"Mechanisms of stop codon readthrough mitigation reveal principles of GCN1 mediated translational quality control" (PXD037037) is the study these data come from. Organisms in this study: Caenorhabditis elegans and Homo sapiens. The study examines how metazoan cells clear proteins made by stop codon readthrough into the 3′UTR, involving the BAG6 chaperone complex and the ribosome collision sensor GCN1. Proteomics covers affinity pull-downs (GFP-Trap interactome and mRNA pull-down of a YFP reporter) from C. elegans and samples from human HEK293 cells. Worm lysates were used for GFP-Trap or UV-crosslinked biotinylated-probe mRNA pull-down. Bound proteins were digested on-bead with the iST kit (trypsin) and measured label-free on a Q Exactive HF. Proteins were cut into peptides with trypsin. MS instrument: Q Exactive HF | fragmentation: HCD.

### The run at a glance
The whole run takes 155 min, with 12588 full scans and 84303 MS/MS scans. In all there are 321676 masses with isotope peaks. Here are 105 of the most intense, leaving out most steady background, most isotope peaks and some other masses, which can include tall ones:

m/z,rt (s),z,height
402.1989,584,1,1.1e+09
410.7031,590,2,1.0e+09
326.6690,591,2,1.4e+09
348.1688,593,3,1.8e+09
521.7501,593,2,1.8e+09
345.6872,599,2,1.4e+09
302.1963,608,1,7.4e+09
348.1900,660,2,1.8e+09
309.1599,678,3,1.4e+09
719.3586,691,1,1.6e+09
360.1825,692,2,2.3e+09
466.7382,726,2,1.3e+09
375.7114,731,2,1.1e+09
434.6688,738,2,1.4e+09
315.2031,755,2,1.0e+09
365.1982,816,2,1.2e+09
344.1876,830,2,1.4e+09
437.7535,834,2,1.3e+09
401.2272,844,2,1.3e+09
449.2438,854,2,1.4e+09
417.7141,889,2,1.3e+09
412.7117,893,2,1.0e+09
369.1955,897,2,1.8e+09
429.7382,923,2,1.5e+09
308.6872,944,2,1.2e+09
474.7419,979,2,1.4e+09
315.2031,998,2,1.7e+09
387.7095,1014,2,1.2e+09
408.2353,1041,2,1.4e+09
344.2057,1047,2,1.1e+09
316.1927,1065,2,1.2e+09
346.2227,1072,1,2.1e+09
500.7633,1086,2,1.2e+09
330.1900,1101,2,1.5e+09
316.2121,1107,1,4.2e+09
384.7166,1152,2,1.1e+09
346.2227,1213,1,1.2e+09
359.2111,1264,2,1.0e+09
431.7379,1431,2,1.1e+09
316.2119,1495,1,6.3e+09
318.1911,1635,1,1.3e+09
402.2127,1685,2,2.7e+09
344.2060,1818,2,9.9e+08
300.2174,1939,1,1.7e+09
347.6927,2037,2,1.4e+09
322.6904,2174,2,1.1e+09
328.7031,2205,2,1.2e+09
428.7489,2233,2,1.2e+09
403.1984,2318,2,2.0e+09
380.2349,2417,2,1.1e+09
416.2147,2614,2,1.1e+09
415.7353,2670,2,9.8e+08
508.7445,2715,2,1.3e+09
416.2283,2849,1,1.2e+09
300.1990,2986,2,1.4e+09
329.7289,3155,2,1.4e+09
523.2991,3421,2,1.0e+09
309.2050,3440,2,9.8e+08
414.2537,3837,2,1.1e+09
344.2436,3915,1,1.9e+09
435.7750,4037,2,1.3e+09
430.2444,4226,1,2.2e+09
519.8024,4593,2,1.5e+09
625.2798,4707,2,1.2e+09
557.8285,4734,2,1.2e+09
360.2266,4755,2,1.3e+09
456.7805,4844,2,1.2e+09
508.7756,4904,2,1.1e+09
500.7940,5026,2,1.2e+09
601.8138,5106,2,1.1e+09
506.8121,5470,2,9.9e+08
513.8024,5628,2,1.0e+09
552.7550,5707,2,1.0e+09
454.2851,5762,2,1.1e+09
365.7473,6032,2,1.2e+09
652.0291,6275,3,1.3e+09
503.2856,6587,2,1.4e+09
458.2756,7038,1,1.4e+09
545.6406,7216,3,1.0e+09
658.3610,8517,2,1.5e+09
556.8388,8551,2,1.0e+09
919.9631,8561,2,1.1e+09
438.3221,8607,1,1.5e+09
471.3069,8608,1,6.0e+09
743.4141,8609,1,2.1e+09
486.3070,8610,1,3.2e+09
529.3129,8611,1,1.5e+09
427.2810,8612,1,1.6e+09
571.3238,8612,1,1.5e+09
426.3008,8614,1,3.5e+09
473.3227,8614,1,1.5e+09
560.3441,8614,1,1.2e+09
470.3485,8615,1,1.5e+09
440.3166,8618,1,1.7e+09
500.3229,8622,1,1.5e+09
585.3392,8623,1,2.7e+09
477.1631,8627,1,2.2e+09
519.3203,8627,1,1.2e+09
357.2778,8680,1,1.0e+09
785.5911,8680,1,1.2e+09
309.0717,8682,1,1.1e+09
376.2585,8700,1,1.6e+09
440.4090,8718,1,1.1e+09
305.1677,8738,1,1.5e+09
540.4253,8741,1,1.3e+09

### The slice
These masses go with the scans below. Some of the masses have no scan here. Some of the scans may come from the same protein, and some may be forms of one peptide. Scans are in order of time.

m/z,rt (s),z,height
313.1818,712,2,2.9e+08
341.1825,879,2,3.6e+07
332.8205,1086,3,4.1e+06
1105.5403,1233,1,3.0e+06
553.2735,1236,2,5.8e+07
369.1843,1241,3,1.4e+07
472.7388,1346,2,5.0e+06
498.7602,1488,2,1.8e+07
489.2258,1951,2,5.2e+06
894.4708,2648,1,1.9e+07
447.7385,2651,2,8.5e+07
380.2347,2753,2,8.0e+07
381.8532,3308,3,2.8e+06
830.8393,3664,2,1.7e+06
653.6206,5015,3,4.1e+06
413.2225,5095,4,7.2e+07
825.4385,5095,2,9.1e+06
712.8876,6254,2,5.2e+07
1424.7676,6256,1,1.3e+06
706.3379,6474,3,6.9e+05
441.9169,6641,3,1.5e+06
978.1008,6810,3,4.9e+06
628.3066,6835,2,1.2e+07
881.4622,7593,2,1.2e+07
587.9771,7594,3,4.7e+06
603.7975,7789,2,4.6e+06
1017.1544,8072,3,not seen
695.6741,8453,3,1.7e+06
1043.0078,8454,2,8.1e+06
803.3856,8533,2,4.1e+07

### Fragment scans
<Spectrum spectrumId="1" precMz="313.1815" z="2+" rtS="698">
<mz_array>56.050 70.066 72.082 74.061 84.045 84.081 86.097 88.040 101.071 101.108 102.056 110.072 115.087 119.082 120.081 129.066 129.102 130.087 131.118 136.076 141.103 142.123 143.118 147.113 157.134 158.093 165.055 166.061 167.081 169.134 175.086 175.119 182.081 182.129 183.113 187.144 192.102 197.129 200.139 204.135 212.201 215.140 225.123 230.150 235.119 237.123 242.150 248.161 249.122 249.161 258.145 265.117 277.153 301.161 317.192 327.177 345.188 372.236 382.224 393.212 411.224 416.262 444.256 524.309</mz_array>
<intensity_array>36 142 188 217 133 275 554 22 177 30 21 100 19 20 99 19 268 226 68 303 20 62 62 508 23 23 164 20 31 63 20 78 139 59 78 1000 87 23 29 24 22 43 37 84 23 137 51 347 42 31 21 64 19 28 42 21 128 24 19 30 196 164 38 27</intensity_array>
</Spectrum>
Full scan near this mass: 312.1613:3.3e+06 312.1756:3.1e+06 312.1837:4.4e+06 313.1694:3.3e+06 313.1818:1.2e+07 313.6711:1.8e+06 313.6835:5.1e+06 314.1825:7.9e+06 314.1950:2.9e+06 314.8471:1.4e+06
Sequence: no reliable match

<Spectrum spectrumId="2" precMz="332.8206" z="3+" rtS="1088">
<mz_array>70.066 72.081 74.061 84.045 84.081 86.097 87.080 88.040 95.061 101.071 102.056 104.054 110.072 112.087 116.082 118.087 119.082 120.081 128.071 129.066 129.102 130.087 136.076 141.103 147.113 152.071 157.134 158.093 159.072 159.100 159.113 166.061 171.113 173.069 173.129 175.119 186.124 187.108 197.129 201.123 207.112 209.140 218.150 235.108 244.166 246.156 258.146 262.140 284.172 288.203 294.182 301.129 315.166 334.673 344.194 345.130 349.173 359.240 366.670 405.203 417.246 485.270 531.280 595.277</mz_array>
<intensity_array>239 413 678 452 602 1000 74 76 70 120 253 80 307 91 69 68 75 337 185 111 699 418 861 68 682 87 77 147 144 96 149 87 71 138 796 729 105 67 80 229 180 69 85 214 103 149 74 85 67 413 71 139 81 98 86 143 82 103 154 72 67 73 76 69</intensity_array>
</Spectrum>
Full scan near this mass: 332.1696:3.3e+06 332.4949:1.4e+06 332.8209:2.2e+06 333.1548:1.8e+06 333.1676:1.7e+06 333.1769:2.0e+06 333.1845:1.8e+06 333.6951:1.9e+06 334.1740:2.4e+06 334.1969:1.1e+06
Sequence: TYHVM(ox)SDK
Reliability: 0.99
Protein: IgGFc_binding domain-containing protein (C12D12.1, H2KYQ3)
Matched peaks: y1 147.113 | y1²⁺ 74.061 | y2 262.140 | y3 349.173 | y5 595.277 | y6²⁺ 366.670 | y1-H2O 129.102 | y1-NH3 130.087 | y5-CH4SO 531.280 | y6-CH4SO²⁺ 334.673 | Imm-V 72.081 | Imm-K-NH3 84.081 | Imm-D 88.040 | Imm-M 104.054 | Imm-H 110.072 | Imm-Y 136.076

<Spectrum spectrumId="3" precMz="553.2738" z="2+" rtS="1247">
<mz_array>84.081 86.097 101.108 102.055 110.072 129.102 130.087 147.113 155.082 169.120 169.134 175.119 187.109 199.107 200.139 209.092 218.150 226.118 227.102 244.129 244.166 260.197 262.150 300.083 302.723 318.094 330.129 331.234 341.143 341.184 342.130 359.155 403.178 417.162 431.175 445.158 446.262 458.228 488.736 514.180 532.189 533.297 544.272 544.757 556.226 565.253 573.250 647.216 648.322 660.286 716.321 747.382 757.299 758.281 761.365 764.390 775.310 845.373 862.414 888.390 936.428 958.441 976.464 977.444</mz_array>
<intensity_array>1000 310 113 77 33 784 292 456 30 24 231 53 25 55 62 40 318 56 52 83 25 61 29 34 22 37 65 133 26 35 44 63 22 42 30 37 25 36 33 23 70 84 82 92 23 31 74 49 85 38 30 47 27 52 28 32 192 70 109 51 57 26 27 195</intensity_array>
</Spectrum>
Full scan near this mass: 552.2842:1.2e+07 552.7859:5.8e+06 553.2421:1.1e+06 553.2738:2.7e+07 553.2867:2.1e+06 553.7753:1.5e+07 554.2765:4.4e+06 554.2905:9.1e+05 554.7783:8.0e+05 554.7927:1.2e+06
Sequence: KDDVDSDIAK
Reliability: 0.99
Protein: Calnexin (cnx-1, P34652)
Matched peaks: y1 147.113 | y2 218.150 | y3 331.234 | y4 446.262 | y5 533.297 | y6 648.322 | y7 747.382 | y8 862.414 | y9 977.444 | b2 244.129 | b3 359.155 | b4 458.228 | b5 573.250 | b6 660.286 | b7 775.310 | b8 888.390 | y1-H2O 129.102 | y1-NH3 130.087 | y2-H2O 200.139 | b2-H2O 226.118 | b2-NH3 227.102 | b3-H2O 341.143 | b3-NH3 342.130 | b5-NH3 556.226 | b7-H2O 757.299 | b7-NH3 758.281 | a1 101.108 | precursor-H2O²⁺ 544.272 | precursor-NH3²⁺ 544.757 | internal DSD-H2O 300.083 | internal DSD 318.094 | internal DDV 330.129 | internal DVDS 417.162 | internal DSDI 431.175 | internal DDVD 445.158 | Imm-K-NH3 84.081 | Imm-L/I 86.097

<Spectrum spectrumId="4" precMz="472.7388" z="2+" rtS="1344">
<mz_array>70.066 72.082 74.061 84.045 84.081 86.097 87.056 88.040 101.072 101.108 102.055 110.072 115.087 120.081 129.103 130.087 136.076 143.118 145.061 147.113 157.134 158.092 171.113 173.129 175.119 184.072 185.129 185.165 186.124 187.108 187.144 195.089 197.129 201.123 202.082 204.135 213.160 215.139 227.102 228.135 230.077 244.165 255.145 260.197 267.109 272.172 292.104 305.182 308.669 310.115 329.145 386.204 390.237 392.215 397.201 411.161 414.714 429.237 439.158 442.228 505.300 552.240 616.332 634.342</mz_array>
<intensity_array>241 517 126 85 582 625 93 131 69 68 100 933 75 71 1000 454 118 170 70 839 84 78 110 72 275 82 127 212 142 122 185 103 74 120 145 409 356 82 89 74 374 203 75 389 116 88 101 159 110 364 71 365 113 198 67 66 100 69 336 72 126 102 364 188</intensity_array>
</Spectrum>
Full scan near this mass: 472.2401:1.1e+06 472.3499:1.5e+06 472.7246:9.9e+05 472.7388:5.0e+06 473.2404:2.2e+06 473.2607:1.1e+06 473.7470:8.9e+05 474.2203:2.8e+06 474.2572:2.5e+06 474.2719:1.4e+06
Sequence: NDVPESGVK
Reliability: 0.95
Protein: Uncharacterized protein (B0205.10, O61747)
Matched peaks: y1 147.113 | y4 390.237 | y6 616.332 | y6²⁺ 308.669 | b2 230.077 | b3 329.145 | y1-H2O 129.103 | y1-NH3 130.087 | y4-NH3²⁺ 187.108 | a1 87.056 | a2 202.082 | Imm-P 70.066 | Imm-V 72.082 | Imm-E-H2O 84.045 | Imm-K-NH3 84.081 | Imm-D 88.040 | Imm-K 101.108 | Imm-E 102.055

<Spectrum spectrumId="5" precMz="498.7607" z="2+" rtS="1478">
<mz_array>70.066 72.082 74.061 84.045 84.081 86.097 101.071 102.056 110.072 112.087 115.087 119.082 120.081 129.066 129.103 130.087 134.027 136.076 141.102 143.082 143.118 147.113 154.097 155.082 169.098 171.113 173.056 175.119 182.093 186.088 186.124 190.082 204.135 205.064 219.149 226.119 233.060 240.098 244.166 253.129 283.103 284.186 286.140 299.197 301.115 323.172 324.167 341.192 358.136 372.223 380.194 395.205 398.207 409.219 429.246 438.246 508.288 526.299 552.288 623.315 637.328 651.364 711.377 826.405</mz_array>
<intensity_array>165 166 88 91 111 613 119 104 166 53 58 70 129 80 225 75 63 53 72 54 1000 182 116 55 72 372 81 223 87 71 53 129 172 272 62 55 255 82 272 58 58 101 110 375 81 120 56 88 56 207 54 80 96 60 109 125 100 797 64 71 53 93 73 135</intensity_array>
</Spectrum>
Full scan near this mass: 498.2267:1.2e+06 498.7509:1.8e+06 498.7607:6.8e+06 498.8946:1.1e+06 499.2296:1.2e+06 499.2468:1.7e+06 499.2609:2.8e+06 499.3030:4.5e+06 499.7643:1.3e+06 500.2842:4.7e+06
Sequence: GLDGQPGPAGK
Reliability: 0.99
Protein: Putative cuticle collagen 80 (col-80, Q09456)
Matched peaks: y1 147.113 | y2 204.135 | y4 372.223 | y5 429.246 | y6 526.299 | y8 711.377 | y9 826.405 | b2 171.113 | b3 286.140 | y1-H2O 129.103 | y1-NH3 130.087 | y2-H2O 186.124 | y7-NH3 637.328 | a2 143.118 | internal AG 129.066 | internal PA-CO 141.102 | internal PG 155.082 | internal PA 169.098 | internal DG 173.056 | internal GQ 186.088 | internal QP 226.119 | internal DGQ 301.115 | internal PGPA 323.172 | internal QPGP 380.194 | Imm-P 70.066 | Imm-Q-NH3 84.045 | Imm-K-NH3 84.081 | Imm-L/I 86.097 | Imm-Q 101.071

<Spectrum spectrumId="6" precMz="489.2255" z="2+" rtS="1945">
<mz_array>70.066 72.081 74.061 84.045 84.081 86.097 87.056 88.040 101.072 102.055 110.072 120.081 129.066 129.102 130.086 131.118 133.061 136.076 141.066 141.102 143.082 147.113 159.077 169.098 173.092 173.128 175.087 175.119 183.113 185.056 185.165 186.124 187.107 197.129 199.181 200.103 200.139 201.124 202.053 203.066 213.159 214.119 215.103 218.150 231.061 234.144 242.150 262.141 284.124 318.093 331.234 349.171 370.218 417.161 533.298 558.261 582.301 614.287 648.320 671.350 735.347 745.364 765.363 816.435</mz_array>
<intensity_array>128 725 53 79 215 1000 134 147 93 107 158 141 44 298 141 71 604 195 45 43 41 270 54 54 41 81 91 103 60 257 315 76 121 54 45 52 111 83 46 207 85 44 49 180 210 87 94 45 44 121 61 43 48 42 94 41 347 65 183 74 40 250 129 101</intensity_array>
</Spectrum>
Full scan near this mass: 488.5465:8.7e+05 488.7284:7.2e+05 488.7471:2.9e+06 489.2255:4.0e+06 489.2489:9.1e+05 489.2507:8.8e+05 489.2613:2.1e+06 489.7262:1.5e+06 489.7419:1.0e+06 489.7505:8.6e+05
Compared with scan 3, this peptide measures about 128.10 Da lighter. Recurring here: that scan's y1, y2, y3, y5 and y6. Moved by the same mass: scan 3's b3 to 231.061 (b2 here).
Sequence: DDVDSDIAK
Reliability: 0.99
Protein: Calnexin (cnx-1, P34652)
Matched peaks: y1 147.113 | y2 218.150 | y3 331.234 | y5 533.298 | y6 648.320 | b2 231.061 | y1-H2O 129.102 | y1-NH3 130.086 | y2-H2O 200.139 | y2-NH3 201.124 | a1 88.040 | a2 203.066 | internal DSD 318.093 | internal DVDS 417.161 | Imm-V 72.081 | Imm-K-NH3 84.081 | Imm-L/I 86.097

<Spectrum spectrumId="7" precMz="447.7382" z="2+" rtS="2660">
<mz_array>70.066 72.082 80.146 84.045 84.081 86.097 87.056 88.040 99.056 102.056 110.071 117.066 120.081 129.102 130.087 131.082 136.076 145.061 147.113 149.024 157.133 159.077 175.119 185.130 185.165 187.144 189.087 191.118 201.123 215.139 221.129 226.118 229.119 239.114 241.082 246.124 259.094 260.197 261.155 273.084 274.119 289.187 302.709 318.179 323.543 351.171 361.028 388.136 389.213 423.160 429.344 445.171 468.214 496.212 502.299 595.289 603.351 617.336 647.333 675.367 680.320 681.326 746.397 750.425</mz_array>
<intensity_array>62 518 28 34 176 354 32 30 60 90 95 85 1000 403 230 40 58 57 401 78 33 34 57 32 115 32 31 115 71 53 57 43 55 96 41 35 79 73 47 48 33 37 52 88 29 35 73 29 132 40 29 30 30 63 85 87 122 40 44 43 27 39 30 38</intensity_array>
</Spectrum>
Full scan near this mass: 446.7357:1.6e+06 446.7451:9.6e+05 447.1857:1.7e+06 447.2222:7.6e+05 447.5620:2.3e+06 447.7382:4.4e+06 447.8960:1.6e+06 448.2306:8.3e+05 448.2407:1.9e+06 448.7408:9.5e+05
Sequence: GSFTLAGNK
Reliability: 0.99
Protein: Transthyretin-like family protein (ttr-18, Q17473)
Matched peaks: y1 147.113 | y2 261.155 | y3 318.179 | y4 389.213 | y5 502.299 | y6 603.351 | y7 750.425 | b2 145.061 | y1-H2O 129.102 | y1-NH3 130.087 | b3-H2O 274.119 | a2 117.066 | internal LA-CO 157.133 | internal LA 185.130 | internal TL-CO 187.144 | internal TL 215.139 | Imm-K-NH3 84.081 | Imm-L/I 86.097 | Imm-N 87.056 | Imm-F 120.081

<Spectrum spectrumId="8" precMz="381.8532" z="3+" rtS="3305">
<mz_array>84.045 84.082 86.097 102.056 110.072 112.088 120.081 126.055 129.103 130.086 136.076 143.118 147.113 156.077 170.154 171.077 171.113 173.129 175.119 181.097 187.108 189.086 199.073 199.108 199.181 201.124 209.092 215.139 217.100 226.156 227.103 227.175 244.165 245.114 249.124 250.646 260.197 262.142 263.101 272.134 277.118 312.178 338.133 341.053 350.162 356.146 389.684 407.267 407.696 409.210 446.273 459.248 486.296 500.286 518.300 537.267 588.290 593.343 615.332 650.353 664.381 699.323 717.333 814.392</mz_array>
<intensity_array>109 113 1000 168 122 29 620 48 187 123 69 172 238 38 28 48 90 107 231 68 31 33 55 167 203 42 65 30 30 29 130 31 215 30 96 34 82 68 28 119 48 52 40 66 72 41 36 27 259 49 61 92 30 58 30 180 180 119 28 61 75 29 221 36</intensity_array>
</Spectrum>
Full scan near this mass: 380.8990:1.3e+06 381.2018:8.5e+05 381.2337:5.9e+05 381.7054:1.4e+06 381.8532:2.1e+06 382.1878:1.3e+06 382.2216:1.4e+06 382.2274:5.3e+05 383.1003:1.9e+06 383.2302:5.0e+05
Sequence: ESLPEEFHR
Reliability: 0.99
Protein: Pyridine nucleotide-disulfide oxidoreductase domain-containing protein 2 (CELE_F37C4.6, O61196)
Matched peaks: y1 175.119 | y2 312.178 | y3 459.248 | y4 588.290 | y5 717.333 | y6 814.392 | y6²⁺ 407.696 | y6³⁺ 272.134 | y5-H2O 699.323 | y5-H2O²⁺ 350.162 | b2-H2O 199.073 | b4-H2O 409.210 | a1 102.056 | a2 189.086 | internal SL-CO 173.129 | internal PE-CO 199.108 | internal SL 201.124 | internal PE-H2O 209.092 | internal PE 227.103 | internal EF-CO 249.124 | internal EF 277.118 | internal PEE-H2O 338.133 | internal PEE 356.146 | Imm-E-H2O 84.045 | Imm-L/I 86.097 | Imm-H 110.072 | Imm-R-NH3 112.088 | Imm-F 120.081

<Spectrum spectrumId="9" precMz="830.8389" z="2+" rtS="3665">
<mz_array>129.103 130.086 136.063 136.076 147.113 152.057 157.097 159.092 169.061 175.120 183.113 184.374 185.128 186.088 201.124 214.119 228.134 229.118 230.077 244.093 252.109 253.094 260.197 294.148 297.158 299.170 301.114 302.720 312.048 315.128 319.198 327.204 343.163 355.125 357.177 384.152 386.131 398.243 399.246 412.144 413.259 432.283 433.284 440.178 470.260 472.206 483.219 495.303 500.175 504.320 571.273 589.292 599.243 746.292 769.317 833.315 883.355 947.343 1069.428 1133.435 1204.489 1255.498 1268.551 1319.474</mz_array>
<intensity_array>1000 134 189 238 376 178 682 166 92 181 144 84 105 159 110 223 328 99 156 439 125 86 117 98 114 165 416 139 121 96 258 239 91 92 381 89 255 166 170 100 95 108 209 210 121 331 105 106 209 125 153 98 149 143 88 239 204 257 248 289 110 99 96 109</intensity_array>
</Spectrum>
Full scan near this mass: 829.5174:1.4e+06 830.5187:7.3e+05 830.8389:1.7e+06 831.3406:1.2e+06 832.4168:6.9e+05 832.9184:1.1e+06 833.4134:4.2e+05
Sequence: GVANDAWNSM(ox)VNHDD
Reliability: 0.99
Protein: Putative cuticle collagen 80 (col-80, Q09456)
Matched peaks: y3 386.131 | y4 500.175 | y5 599.243 | y7 833.315 | y8 947.343 | y9 1133.435 | b2 157.097 | b3 228.134 | y7-CH4SO 769.317 | y8-CH4SO 883.355 | y9-CH4SO 1069.428 | y11-CH4SO 1255.498 | b5-NH3 440.178 | a2 129.103 | internal AND 301.114 | Imm-W 159.092

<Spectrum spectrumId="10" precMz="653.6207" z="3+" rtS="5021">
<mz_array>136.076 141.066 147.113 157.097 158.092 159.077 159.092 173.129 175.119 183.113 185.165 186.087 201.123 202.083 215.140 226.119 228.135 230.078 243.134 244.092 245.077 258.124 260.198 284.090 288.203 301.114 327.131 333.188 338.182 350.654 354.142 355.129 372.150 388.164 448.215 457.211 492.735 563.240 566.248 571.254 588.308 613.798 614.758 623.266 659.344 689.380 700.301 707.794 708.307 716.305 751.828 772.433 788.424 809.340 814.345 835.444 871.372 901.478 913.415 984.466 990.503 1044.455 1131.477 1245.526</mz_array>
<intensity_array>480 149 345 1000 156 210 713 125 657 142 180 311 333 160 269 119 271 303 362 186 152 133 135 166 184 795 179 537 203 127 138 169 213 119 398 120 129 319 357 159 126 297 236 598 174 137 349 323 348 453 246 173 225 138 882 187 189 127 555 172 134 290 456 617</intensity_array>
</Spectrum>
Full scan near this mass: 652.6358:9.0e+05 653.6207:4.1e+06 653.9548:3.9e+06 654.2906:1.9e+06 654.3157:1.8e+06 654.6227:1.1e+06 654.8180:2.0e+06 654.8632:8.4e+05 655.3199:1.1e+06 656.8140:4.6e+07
Compared with scan 9, the neutral mass is about 298.18 Da heavier. Recurring here: that scan's b2 and b3. Moved by the same mass: that scan's y7 to 1131.477 (y10 here), y8 to 1245.526 (y11 here).
Sequence: GVANDAWNSMVNHDDSAR
Reliability: 0.99
Protein: Putative cuticle collagen 80 (col-80, Q09456)
Matched peaks: y1 175.119 | y3 333.188 | y4 448.215 | y5 563.240 | y6 700.301 | y6²⁺ 350.654 | y7 814.345 | y8 913.415 | y9 1044.455 | y10 1131.477 | y10²⁺ 566.248 | y11 1245.526 | y11²⁺ 623.266 | y12²⁺ 716.305 | y13²⁺ 751.828 | y14²⁺ 809.340 | b2 157.097 | b3 228.135 | y1-NH3 158.092 | y11-NH3²⁺ 614.758 | y12-NH3²⁺ 707.794 | internal SA-H2O 141.066 | internal SA 159.077 | internal AN 186.087 | internal NS 202.083 | internal ND 230.078 | internal AW 258.124 | internal AND 301.114 | internal ANDA 372.150 | internal WNS 388.164 | Imm-W 159.092

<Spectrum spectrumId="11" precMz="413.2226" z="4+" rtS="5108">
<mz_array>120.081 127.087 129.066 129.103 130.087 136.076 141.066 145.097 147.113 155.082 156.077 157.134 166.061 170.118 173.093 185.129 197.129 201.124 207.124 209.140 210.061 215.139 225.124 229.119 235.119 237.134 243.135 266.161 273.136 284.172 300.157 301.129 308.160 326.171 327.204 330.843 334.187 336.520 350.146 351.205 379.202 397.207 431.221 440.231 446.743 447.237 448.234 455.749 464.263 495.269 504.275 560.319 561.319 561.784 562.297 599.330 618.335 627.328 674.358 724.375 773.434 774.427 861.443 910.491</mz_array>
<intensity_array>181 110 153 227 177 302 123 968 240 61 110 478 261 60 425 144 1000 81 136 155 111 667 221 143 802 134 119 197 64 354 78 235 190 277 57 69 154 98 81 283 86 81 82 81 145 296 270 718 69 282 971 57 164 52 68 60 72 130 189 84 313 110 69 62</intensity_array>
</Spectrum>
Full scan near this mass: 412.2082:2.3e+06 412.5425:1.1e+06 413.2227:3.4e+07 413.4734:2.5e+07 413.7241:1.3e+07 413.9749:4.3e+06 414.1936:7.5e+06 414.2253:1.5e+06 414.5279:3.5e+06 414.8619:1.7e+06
Sequence: ELTAIDPHVNIYHK
Reliability: 0.99
Protein: Transthyretin-like family protein (ttr-18, Q17473)
Matched peaks: y1 147.113 | y2 284.172 | y3 447.237 | y4 560.319 | y5 674.358 | y6 773.434 | y7 910.491 | y7²⁺ 455.749 | y8²⁺ 504.275 | y8³⁺ 336.520 | y9²⁺ 561.784 | y10²⁺ 618.335 | b2 243.135 | y1-H2O 129.103 | y1-NH3 130.087 | y2-H2O 266.161 | b2-H2O 225.124 | b3-H2O 326.171 | b4-H2O 397.207 | a2 215.139 | internal AID 300.157 | internal VNI 327.204 | internal PHV 334.187 | internal DPH 350.146 | internal PHVN 448.234 | internal HVNI 464.263 | internal PHVNI 561.319 | internal PHVNIY 724.375 | Imm-Y 136.076

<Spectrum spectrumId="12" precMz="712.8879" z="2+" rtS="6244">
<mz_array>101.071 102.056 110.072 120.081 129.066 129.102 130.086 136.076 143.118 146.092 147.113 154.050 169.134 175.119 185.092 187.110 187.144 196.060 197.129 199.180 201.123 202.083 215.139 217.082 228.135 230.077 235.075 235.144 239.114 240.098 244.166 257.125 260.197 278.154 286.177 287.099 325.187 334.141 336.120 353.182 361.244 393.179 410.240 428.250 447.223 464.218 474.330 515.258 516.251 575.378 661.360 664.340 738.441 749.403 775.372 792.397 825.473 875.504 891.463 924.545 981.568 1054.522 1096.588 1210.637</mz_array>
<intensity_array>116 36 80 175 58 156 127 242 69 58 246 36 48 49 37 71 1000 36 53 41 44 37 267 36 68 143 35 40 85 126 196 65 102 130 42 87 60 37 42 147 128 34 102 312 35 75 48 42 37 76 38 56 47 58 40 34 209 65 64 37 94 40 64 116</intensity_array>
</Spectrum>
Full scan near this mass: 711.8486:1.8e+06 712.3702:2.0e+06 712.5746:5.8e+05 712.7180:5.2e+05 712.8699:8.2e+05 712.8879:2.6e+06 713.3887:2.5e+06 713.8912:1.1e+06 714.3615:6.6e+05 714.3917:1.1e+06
Sequence: TLNDGVSYTITIK
Reliability: 0.99
Protein: IgGFc_binding domain-containing protein (C12D12.1, H2KYQ3)
Matched peaks: y1 147.113 | y2 260.197 | y3 361.244 | y4 474.330 | y5 575.378 | y6 738.441 | y7 825.473 | y8 924.545 | y9 981.568 | y10 1096.588 | y11 1210.637 | b2 215.139 | y1-H2O 129.102 | y1-NH3 130.086 | b2-H2O 197.129 | a2 187.144 | internal VS 187.110 | internal ND-CO 202.083 | internal LN 228.135 | internal ND 230.077 | internal NDG 287.099 | Imm-Y 136.076

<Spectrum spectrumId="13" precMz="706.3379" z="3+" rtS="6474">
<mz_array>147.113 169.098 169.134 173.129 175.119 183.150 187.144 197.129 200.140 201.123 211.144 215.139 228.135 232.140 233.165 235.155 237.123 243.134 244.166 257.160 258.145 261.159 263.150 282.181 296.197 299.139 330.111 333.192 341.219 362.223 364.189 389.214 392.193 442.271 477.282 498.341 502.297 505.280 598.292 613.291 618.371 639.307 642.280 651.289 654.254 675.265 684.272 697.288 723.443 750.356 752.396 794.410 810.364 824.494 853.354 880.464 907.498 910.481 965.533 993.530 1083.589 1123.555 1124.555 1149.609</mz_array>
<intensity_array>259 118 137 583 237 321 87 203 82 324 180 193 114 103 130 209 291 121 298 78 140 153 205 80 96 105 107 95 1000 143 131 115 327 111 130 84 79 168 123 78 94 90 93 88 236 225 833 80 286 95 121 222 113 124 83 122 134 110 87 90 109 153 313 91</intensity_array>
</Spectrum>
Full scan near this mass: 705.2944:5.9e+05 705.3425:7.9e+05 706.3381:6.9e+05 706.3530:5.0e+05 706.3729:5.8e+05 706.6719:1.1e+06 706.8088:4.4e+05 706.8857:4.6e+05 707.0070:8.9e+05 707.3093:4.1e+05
Sequence: SLYYGNM(ox)M(ox)SDVTPALTPPK
Reliability: 0.90
Protein: Calnexin (cnx-1, P34652)
Matched peaks: y1 147.113 | y2 244.166 | y3 341.219 | y4 442.271 | y7 723.443 | y7²⁺ 362.223 | y8 824.494 | b2 201.123 | b3 364.189 | a2 173.129 | internal PAL 282.181

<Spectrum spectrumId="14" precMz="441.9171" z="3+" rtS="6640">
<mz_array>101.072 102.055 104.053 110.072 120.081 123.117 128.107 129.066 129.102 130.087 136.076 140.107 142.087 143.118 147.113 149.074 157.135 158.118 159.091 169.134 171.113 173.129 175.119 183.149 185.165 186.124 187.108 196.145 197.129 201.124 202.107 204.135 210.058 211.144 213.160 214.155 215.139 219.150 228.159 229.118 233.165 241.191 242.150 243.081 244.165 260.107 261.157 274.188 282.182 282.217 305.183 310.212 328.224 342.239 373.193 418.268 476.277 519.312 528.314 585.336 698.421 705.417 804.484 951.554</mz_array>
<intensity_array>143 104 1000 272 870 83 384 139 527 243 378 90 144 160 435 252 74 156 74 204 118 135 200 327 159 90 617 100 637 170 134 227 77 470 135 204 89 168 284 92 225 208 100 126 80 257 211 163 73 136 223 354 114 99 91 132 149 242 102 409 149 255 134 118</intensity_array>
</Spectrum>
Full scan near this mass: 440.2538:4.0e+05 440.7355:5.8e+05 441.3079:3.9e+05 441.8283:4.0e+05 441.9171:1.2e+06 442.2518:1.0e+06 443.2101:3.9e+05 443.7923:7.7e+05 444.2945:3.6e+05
Sequence: MQIFVK(cm)TLTGK
Reliability: 0.75
Protein: Ubiquitin-ribosomal protein eL40 fusion protein (ubq-2, P49632) (or a close relative), if the peptide is right
Matched peaks: y1 147.113 | y2 204.135 | y3 305.183 | y4 418.268 | y5 519.312 | y6 705.417 | y7 804.484 | y8 951.554 | y8²⁺ 476.277 | b2 260.107 | b3 373.193 | y1-H2O 129.102 | y1-NH3 130.087 | y2-H2O 186.124 | y2-NH3 187.108 | y4-NH3²⁺ 201.124 | b2-NH3 243.081 | Imm-Q 101.072 | Imm-M 104.053 | Imm-F 120.081

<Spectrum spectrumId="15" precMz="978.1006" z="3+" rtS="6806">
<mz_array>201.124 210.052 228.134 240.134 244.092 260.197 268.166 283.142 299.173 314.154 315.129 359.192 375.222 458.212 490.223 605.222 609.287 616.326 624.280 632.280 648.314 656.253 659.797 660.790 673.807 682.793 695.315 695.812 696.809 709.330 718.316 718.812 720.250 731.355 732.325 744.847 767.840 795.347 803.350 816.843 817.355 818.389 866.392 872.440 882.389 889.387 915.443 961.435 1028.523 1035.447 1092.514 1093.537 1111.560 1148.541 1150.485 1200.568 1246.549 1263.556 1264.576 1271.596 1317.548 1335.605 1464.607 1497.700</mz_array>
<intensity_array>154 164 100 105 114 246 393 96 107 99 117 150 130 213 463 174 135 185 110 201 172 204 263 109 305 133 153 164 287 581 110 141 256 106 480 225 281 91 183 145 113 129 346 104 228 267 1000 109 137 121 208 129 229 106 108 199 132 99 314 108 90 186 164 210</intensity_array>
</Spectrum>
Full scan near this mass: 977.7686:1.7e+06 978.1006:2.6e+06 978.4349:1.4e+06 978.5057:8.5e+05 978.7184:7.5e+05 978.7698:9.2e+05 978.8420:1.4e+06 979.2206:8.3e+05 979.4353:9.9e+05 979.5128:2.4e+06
Sequence: not identified

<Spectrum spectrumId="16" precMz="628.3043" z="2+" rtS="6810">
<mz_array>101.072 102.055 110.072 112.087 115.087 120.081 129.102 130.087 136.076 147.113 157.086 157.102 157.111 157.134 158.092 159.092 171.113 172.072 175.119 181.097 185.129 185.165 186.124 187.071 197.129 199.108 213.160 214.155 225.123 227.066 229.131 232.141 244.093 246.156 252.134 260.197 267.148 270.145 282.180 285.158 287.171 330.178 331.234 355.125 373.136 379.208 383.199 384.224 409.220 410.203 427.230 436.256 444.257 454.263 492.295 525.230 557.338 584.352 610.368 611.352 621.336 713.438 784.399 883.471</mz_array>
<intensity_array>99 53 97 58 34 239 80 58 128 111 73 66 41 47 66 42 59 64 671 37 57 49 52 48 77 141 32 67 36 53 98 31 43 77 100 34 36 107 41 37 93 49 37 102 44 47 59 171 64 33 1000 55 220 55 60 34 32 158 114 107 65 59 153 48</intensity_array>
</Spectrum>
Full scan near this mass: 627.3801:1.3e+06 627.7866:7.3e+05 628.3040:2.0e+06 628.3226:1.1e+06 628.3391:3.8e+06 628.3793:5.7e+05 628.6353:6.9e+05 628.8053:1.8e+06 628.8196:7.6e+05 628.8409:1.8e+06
Sequence: EDQVYELFGR
Reliability: 0.99
Protein: Nuclear cap-binding protein subunit 2 (ncbp-2, Q93594)
Matched peaks: y1 175.119 | y2 232.141 | y3 379.208 | y4 492.295 | y5 621.336 | y6 784.399 | y7 883.471 | b3 373.136 | y1-NH3 158.092 | b2-H2O 227.066 | b3-H2O 355.125 | a1 102.055 | Imm-Q 101.072 | Imm-R-NH3 112.087 | Imm-F 120.081 | Imm-Y 136.076

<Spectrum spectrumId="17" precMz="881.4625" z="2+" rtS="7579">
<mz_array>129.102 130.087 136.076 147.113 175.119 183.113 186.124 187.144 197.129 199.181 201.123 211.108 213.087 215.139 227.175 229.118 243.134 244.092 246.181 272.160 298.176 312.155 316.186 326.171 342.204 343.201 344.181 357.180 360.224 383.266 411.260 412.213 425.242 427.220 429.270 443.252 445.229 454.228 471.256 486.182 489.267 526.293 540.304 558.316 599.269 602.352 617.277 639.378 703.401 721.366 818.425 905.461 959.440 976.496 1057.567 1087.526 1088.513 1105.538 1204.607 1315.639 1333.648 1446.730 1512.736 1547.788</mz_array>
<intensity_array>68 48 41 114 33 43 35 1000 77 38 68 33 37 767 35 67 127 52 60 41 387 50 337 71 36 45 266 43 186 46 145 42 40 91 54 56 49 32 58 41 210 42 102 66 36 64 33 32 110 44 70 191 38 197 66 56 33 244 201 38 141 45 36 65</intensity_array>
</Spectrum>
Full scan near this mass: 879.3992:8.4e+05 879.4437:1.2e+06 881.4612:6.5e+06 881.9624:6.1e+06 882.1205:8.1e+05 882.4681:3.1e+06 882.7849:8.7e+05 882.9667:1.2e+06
Sequence: TITLEVEASDTIENVK
Reliability: 0.99
Protein: Ubiquitin-ribosomal protein eL40 fusion protein (ubq-2, P49632) (or a close relative)
Matched peaks: y1 147.113 | y2 246.181 | y3 360.224 | y4 489.267 | y5 602.352 | y6 703.401 | y7 818.425 | y8 905.461 | y9 976.496 | y10 1105.538 | y11 1204.607 | y12 1333.648 | y13 1446.730 | y14 1547.788 | b2 215.139 | b3 316.186 | b4 429.270 | b5 558.316 | y1-H2O 129.102 | y1-NH3 130.087 | y3-NH3 343.201 | y4-H2O 471.256 | y10-H2O 1087.526 | y10-NH3 1088.513 | y12-H2O 1315.639 | b2-H2O 197.129 | b3-H2O 298.176 | b4-H2O 411.260 | b5-H2O 540.304 | b6-H2O 639.378 | a2 187.144 | internal EV-CO 201.123 | internal EV-H2O 211.108 | internal EV 229.118 | internal LE 243.134 | internal EN 244.092 | internal TLE-H2O 326.171 | internal LEV 342.204 | internal TLE 344.181 | internal TLEV 443.252

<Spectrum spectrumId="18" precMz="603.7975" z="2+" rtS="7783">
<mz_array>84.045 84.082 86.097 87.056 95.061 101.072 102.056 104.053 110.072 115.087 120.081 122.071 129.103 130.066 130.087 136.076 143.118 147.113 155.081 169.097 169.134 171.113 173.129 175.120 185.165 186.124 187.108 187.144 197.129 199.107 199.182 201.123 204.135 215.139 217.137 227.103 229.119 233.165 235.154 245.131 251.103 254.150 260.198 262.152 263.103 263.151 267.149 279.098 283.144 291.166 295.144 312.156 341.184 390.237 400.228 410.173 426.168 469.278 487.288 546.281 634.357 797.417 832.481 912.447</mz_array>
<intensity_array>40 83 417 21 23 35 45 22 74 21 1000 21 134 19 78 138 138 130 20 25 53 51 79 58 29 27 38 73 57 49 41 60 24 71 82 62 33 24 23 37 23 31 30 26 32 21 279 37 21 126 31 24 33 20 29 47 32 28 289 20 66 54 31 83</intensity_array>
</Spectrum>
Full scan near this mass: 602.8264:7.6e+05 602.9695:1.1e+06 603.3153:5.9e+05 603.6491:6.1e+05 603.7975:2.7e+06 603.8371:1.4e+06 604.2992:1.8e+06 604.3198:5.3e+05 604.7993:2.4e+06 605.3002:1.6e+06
Sequence: FFDYFPVGSK
Reliability: 0.98
Protein: Calnexin (cnx-1, P34652)
Matched peaks: y1 147.113 | y3 291.166 | y4 390.237 | y5 487.288 | y6 634.357 | y7 797.417 | y8 912.447 | b2 295.144 | b3 410.173 | y1-H2O 129.103 | y1-NH3 130.087 | y5-H2O 469.278 | a2 267.149 | internal PV-CO 169.134 | internal PV 197.129 | internal FP 245.131 | internal DY-CO 251.103 | internal PVG 254.150 | internal FD 263.103 | internal DY 279.098 | internal PVGS 341.184 | internal FDY 426.168 | Imm-K-NH3 84.082 | Imm-F 120.081 | Imm-Y 136.076

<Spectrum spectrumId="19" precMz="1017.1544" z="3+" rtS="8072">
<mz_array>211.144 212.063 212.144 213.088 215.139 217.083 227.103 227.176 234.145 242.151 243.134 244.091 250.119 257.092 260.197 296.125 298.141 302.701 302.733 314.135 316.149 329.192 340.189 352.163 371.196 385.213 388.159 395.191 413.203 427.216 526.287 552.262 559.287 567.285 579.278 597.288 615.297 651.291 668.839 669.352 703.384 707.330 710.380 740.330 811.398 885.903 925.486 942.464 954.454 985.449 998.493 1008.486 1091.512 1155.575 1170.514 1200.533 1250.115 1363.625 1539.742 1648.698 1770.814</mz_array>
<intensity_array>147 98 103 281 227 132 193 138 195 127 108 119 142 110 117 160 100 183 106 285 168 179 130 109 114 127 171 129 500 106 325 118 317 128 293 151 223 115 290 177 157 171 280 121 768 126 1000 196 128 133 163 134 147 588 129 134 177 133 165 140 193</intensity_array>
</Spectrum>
Sequence: WSNYSTPIESLYLC(cam)GSGAHPGGGVTGAPGR as its M+1 isotope
Reliability: 0.60
Protein: Pyridine nucleotide-disulfide oxidoreductase domain-containing protein 2 (CELE_F37C4.6, O61196), if the peptide is right
Matched peaks: y3 329.192 | y11 925.486 | y13²⁺ 567.285 | y19 1770.814 | y19²⁺ 885.903 | y20²⁺ 942.464 | y24²⁺ 1155.575 | b3 388.159 | y10-NH3 811.398 | internal PIES 427.216

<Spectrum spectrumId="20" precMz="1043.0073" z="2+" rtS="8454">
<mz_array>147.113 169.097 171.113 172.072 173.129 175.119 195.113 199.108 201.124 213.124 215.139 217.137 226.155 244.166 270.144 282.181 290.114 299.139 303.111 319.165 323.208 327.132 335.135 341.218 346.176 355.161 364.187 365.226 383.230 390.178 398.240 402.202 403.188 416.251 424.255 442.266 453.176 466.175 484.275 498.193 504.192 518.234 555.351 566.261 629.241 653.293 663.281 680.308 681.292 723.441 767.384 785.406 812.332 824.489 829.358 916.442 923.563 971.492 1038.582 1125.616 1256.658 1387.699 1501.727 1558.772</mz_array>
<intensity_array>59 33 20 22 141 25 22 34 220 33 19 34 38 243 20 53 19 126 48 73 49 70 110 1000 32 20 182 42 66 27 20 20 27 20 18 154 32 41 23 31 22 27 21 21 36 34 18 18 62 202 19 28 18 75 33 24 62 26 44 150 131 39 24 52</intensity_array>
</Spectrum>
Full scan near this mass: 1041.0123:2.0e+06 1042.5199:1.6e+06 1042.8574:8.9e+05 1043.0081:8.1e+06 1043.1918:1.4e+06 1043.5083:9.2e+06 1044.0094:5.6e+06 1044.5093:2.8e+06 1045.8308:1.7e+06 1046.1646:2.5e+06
Relative to scan 13, the neutral mass is about 31.99 Da lighter. Recurring here: scan 13's b2, b3, y1, y2, y3, y4, y7 and y8.
Sequence: SLYYGNMMSDVTPALTPPK
Reliability: 0.99
Protein: Calnexin (cnx-1, P34652)
Matched peaks: y1 147.113 | y2 244.166 | y3 341.218 | y4 442.266 | y5 555.351 | y7 723.441 | y8 824.489 | y9 923.563 | y10 1038.582 | y11 1125.616 | y12 1256.658 | y13 1387.699 | y15 1558.772 | b2 201.124 | b3 364.187 | b7 829.358 | y2-H2O 226.155 | y3-H2O 323.208 | y4-H2O 424.255 | b3-H2O 346.176 | b5-H2O 566.261 | b6-H2O 680.308 | b6-NH3 681.292 | b7-NH3 812.332 | a2 173.129 | internal PA 169.097 | internal TP-CO 171.113 | internal GN 172.072 | internal PP 195.113 | internal TP 199.108 | internal LT 215.139 | internal TPA 270.144 | internal PAL 282.181 | internal YY-CO 299.139 | internal GNM 303.111 | internal YY 327.132 | internal YGN 335.135 | internal TPAL 383.230 | internal YGNM 466.175

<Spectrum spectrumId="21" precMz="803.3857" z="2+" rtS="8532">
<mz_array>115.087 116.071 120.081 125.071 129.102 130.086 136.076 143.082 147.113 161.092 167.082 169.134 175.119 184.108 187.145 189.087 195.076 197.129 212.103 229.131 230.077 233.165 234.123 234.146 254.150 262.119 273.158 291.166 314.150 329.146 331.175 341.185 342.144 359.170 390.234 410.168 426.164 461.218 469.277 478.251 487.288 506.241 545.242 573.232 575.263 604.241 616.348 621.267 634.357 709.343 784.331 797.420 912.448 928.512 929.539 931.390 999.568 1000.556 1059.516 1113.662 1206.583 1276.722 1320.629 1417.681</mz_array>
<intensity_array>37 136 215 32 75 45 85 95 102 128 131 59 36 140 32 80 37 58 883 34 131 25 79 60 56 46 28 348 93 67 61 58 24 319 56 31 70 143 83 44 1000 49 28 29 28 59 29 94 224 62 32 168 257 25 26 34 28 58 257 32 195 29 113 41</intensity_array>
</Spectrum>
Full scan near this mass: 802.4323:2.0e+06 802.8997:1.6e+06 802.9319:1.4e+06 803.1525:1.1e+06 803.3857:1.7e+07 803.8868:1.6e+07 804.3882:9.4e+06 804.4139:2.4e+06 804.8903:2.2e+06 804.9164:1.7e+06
Compared with scan 18, the neutral mass is about 399.18 Da heavier. Recurring here: that scan's y1, y3, y4, y5, y6, y7 and y8.
Sequence: STPNFFDYFPVGSK
Reliability: 0.99
Protein: Calnexin (cnx-1, P34652)
Matched peaks: y1 147.113 | y2 234.146 | y3 291.166 | y4 390.234 | y5 487.288 | y6 634.357 | y7 797.420 | y8 912.448 | y9 1059.516 | y10 1206.583 | y11 1320.629 | y12 1417.681 | y12²⁺ 709.343 | b2 189.087 | y1-H2O 129.102 | y1-NH3 130.086 | y3-H2O 273.158 | y5-H2O 469.277 | y6-H2O 616.348 | a2 161.092 | internal PV-CO 169.134 | internal PN-CO 184.108 | internal PV 197.129 | internal PN 212.103 | internal NF-CO 234.123 | internal PVG 254.150 | internal NF 262.119 | internal PVGS 341.185 | internal PNF 359.170 | internal FFD 410.168 | internal FDY 426.164 | internal PNFF 506.241 | internal FFDY 573.232 | internal PNFFD 621.267 | internal PNFFDY 784.331 | Imm-F 120.081 | Imm-Y 136.076

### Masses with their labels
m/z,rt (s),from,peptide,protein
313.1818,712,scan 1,unassigned,-
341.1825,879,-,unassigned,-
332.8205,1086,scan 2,TYHVM(ox)SDK,C12D12.1
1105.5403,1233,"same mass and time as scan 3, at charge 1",KDDVDSDIAK,cnx-1
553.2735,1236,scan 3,KDDVDSDIAK,cnx-1
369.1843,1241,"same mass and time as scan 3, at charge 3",KDDVDSDIAK,cnx-1
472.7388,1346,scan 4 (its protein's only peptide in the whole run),NDVPESGVK,Uncharacterized protein (O61747) (rests on one peptide)
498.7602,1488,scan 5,GLDGQPGPAGK,col-80
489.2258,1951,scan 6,DDVDSDIAK,cnx-1
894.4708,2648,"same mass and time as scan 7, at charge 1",GSFTLAGNK,ttr-18
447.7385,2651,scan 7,GSFTLAGNK,ttr-18
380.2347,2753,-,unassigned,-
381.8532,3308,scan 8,ESLPEEFHR,Pyridine nucleotide-disulfide oxidoreductase domain-containing protein 2 (O61196)
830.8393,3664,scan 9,GVANDAWNSM(ox)VNHDD,col-80
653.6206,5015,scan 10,GVANDAWNSMVNHDDSAR,col-80
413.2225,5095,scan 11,ELTAIDPHVNIYHK,ttr-18
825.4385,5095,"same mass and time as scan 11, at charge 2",ELTAIDPHVNIYHK,ttr-18
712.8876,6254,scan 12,TLNDGVSYTITIK,C12D12.1
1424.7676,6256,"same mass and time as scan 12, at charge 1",TLNDGVSYTITIK,C12D12.1
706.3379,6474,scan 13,SLYYGNM(ox)M(ox)SDVTPALTPPK,cnx-1
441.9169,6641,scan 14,MQIFVK(cm)TLTGK (uncertain),"ubq-2 (or a close relative), if the peptide is right"
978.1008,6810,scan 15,unassigned,-
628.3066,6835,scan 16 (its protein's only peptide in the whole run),EDQVYELFGR,ncbp-2 (rests on one peptide)
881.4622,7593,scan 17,TITLEVEASDTIENVK,ubq-2 (or a close relative)
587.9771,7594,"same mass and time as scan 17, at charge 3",TITLEVEASDTIENVK,ubq-2 (or a close relative)
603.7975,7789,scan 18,FFDYFPVGSK,cnx-1
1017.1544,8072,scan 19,WSNYSTPIESLYLC(cam)GSGAHPGGGVTGAPGR as its M+1 isotope (uncertain),"Pyridine nucleotide-disulfide oxidoreductase domain-containing protein 2 (O61196), if the peptide is right"
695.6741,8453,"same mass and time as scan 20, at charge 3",SLYYGNMMSDVTPALTPPK,cnx-1
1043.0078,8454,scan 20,SLYYGNMMSDVTPALTPPK,cnx-1
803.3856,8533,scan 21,STPNFFDYFPVGSK,cnx-1

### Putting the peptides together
- Scans 2 and 12: 2 peptides of IgGFc_binding domain-containing protein (C12D12.1, H2KYQ3). These scans cover residues 214-221 and 291-303 of its 825 residues.
- Scans 3, 6, 13, 18, 20 and 21: 5 peptides of Calnexin (cnx-1, P34652). These scans cover residues 57-70, 82-91 and 248-266 of its 619 residues.
- Scans 5, 9 and 10: 3 peptides of Putative cuticle collagen 80 (col-80, Q09456). These scans cover residues 47-64 and 104-114 of its 317 residues.
- Scans 7 and 11: 2 peptides of Transthyretin-like family protein (ttr-18, Q17473). These scans cover residues 66-74 and 76-89 of its 139 residues.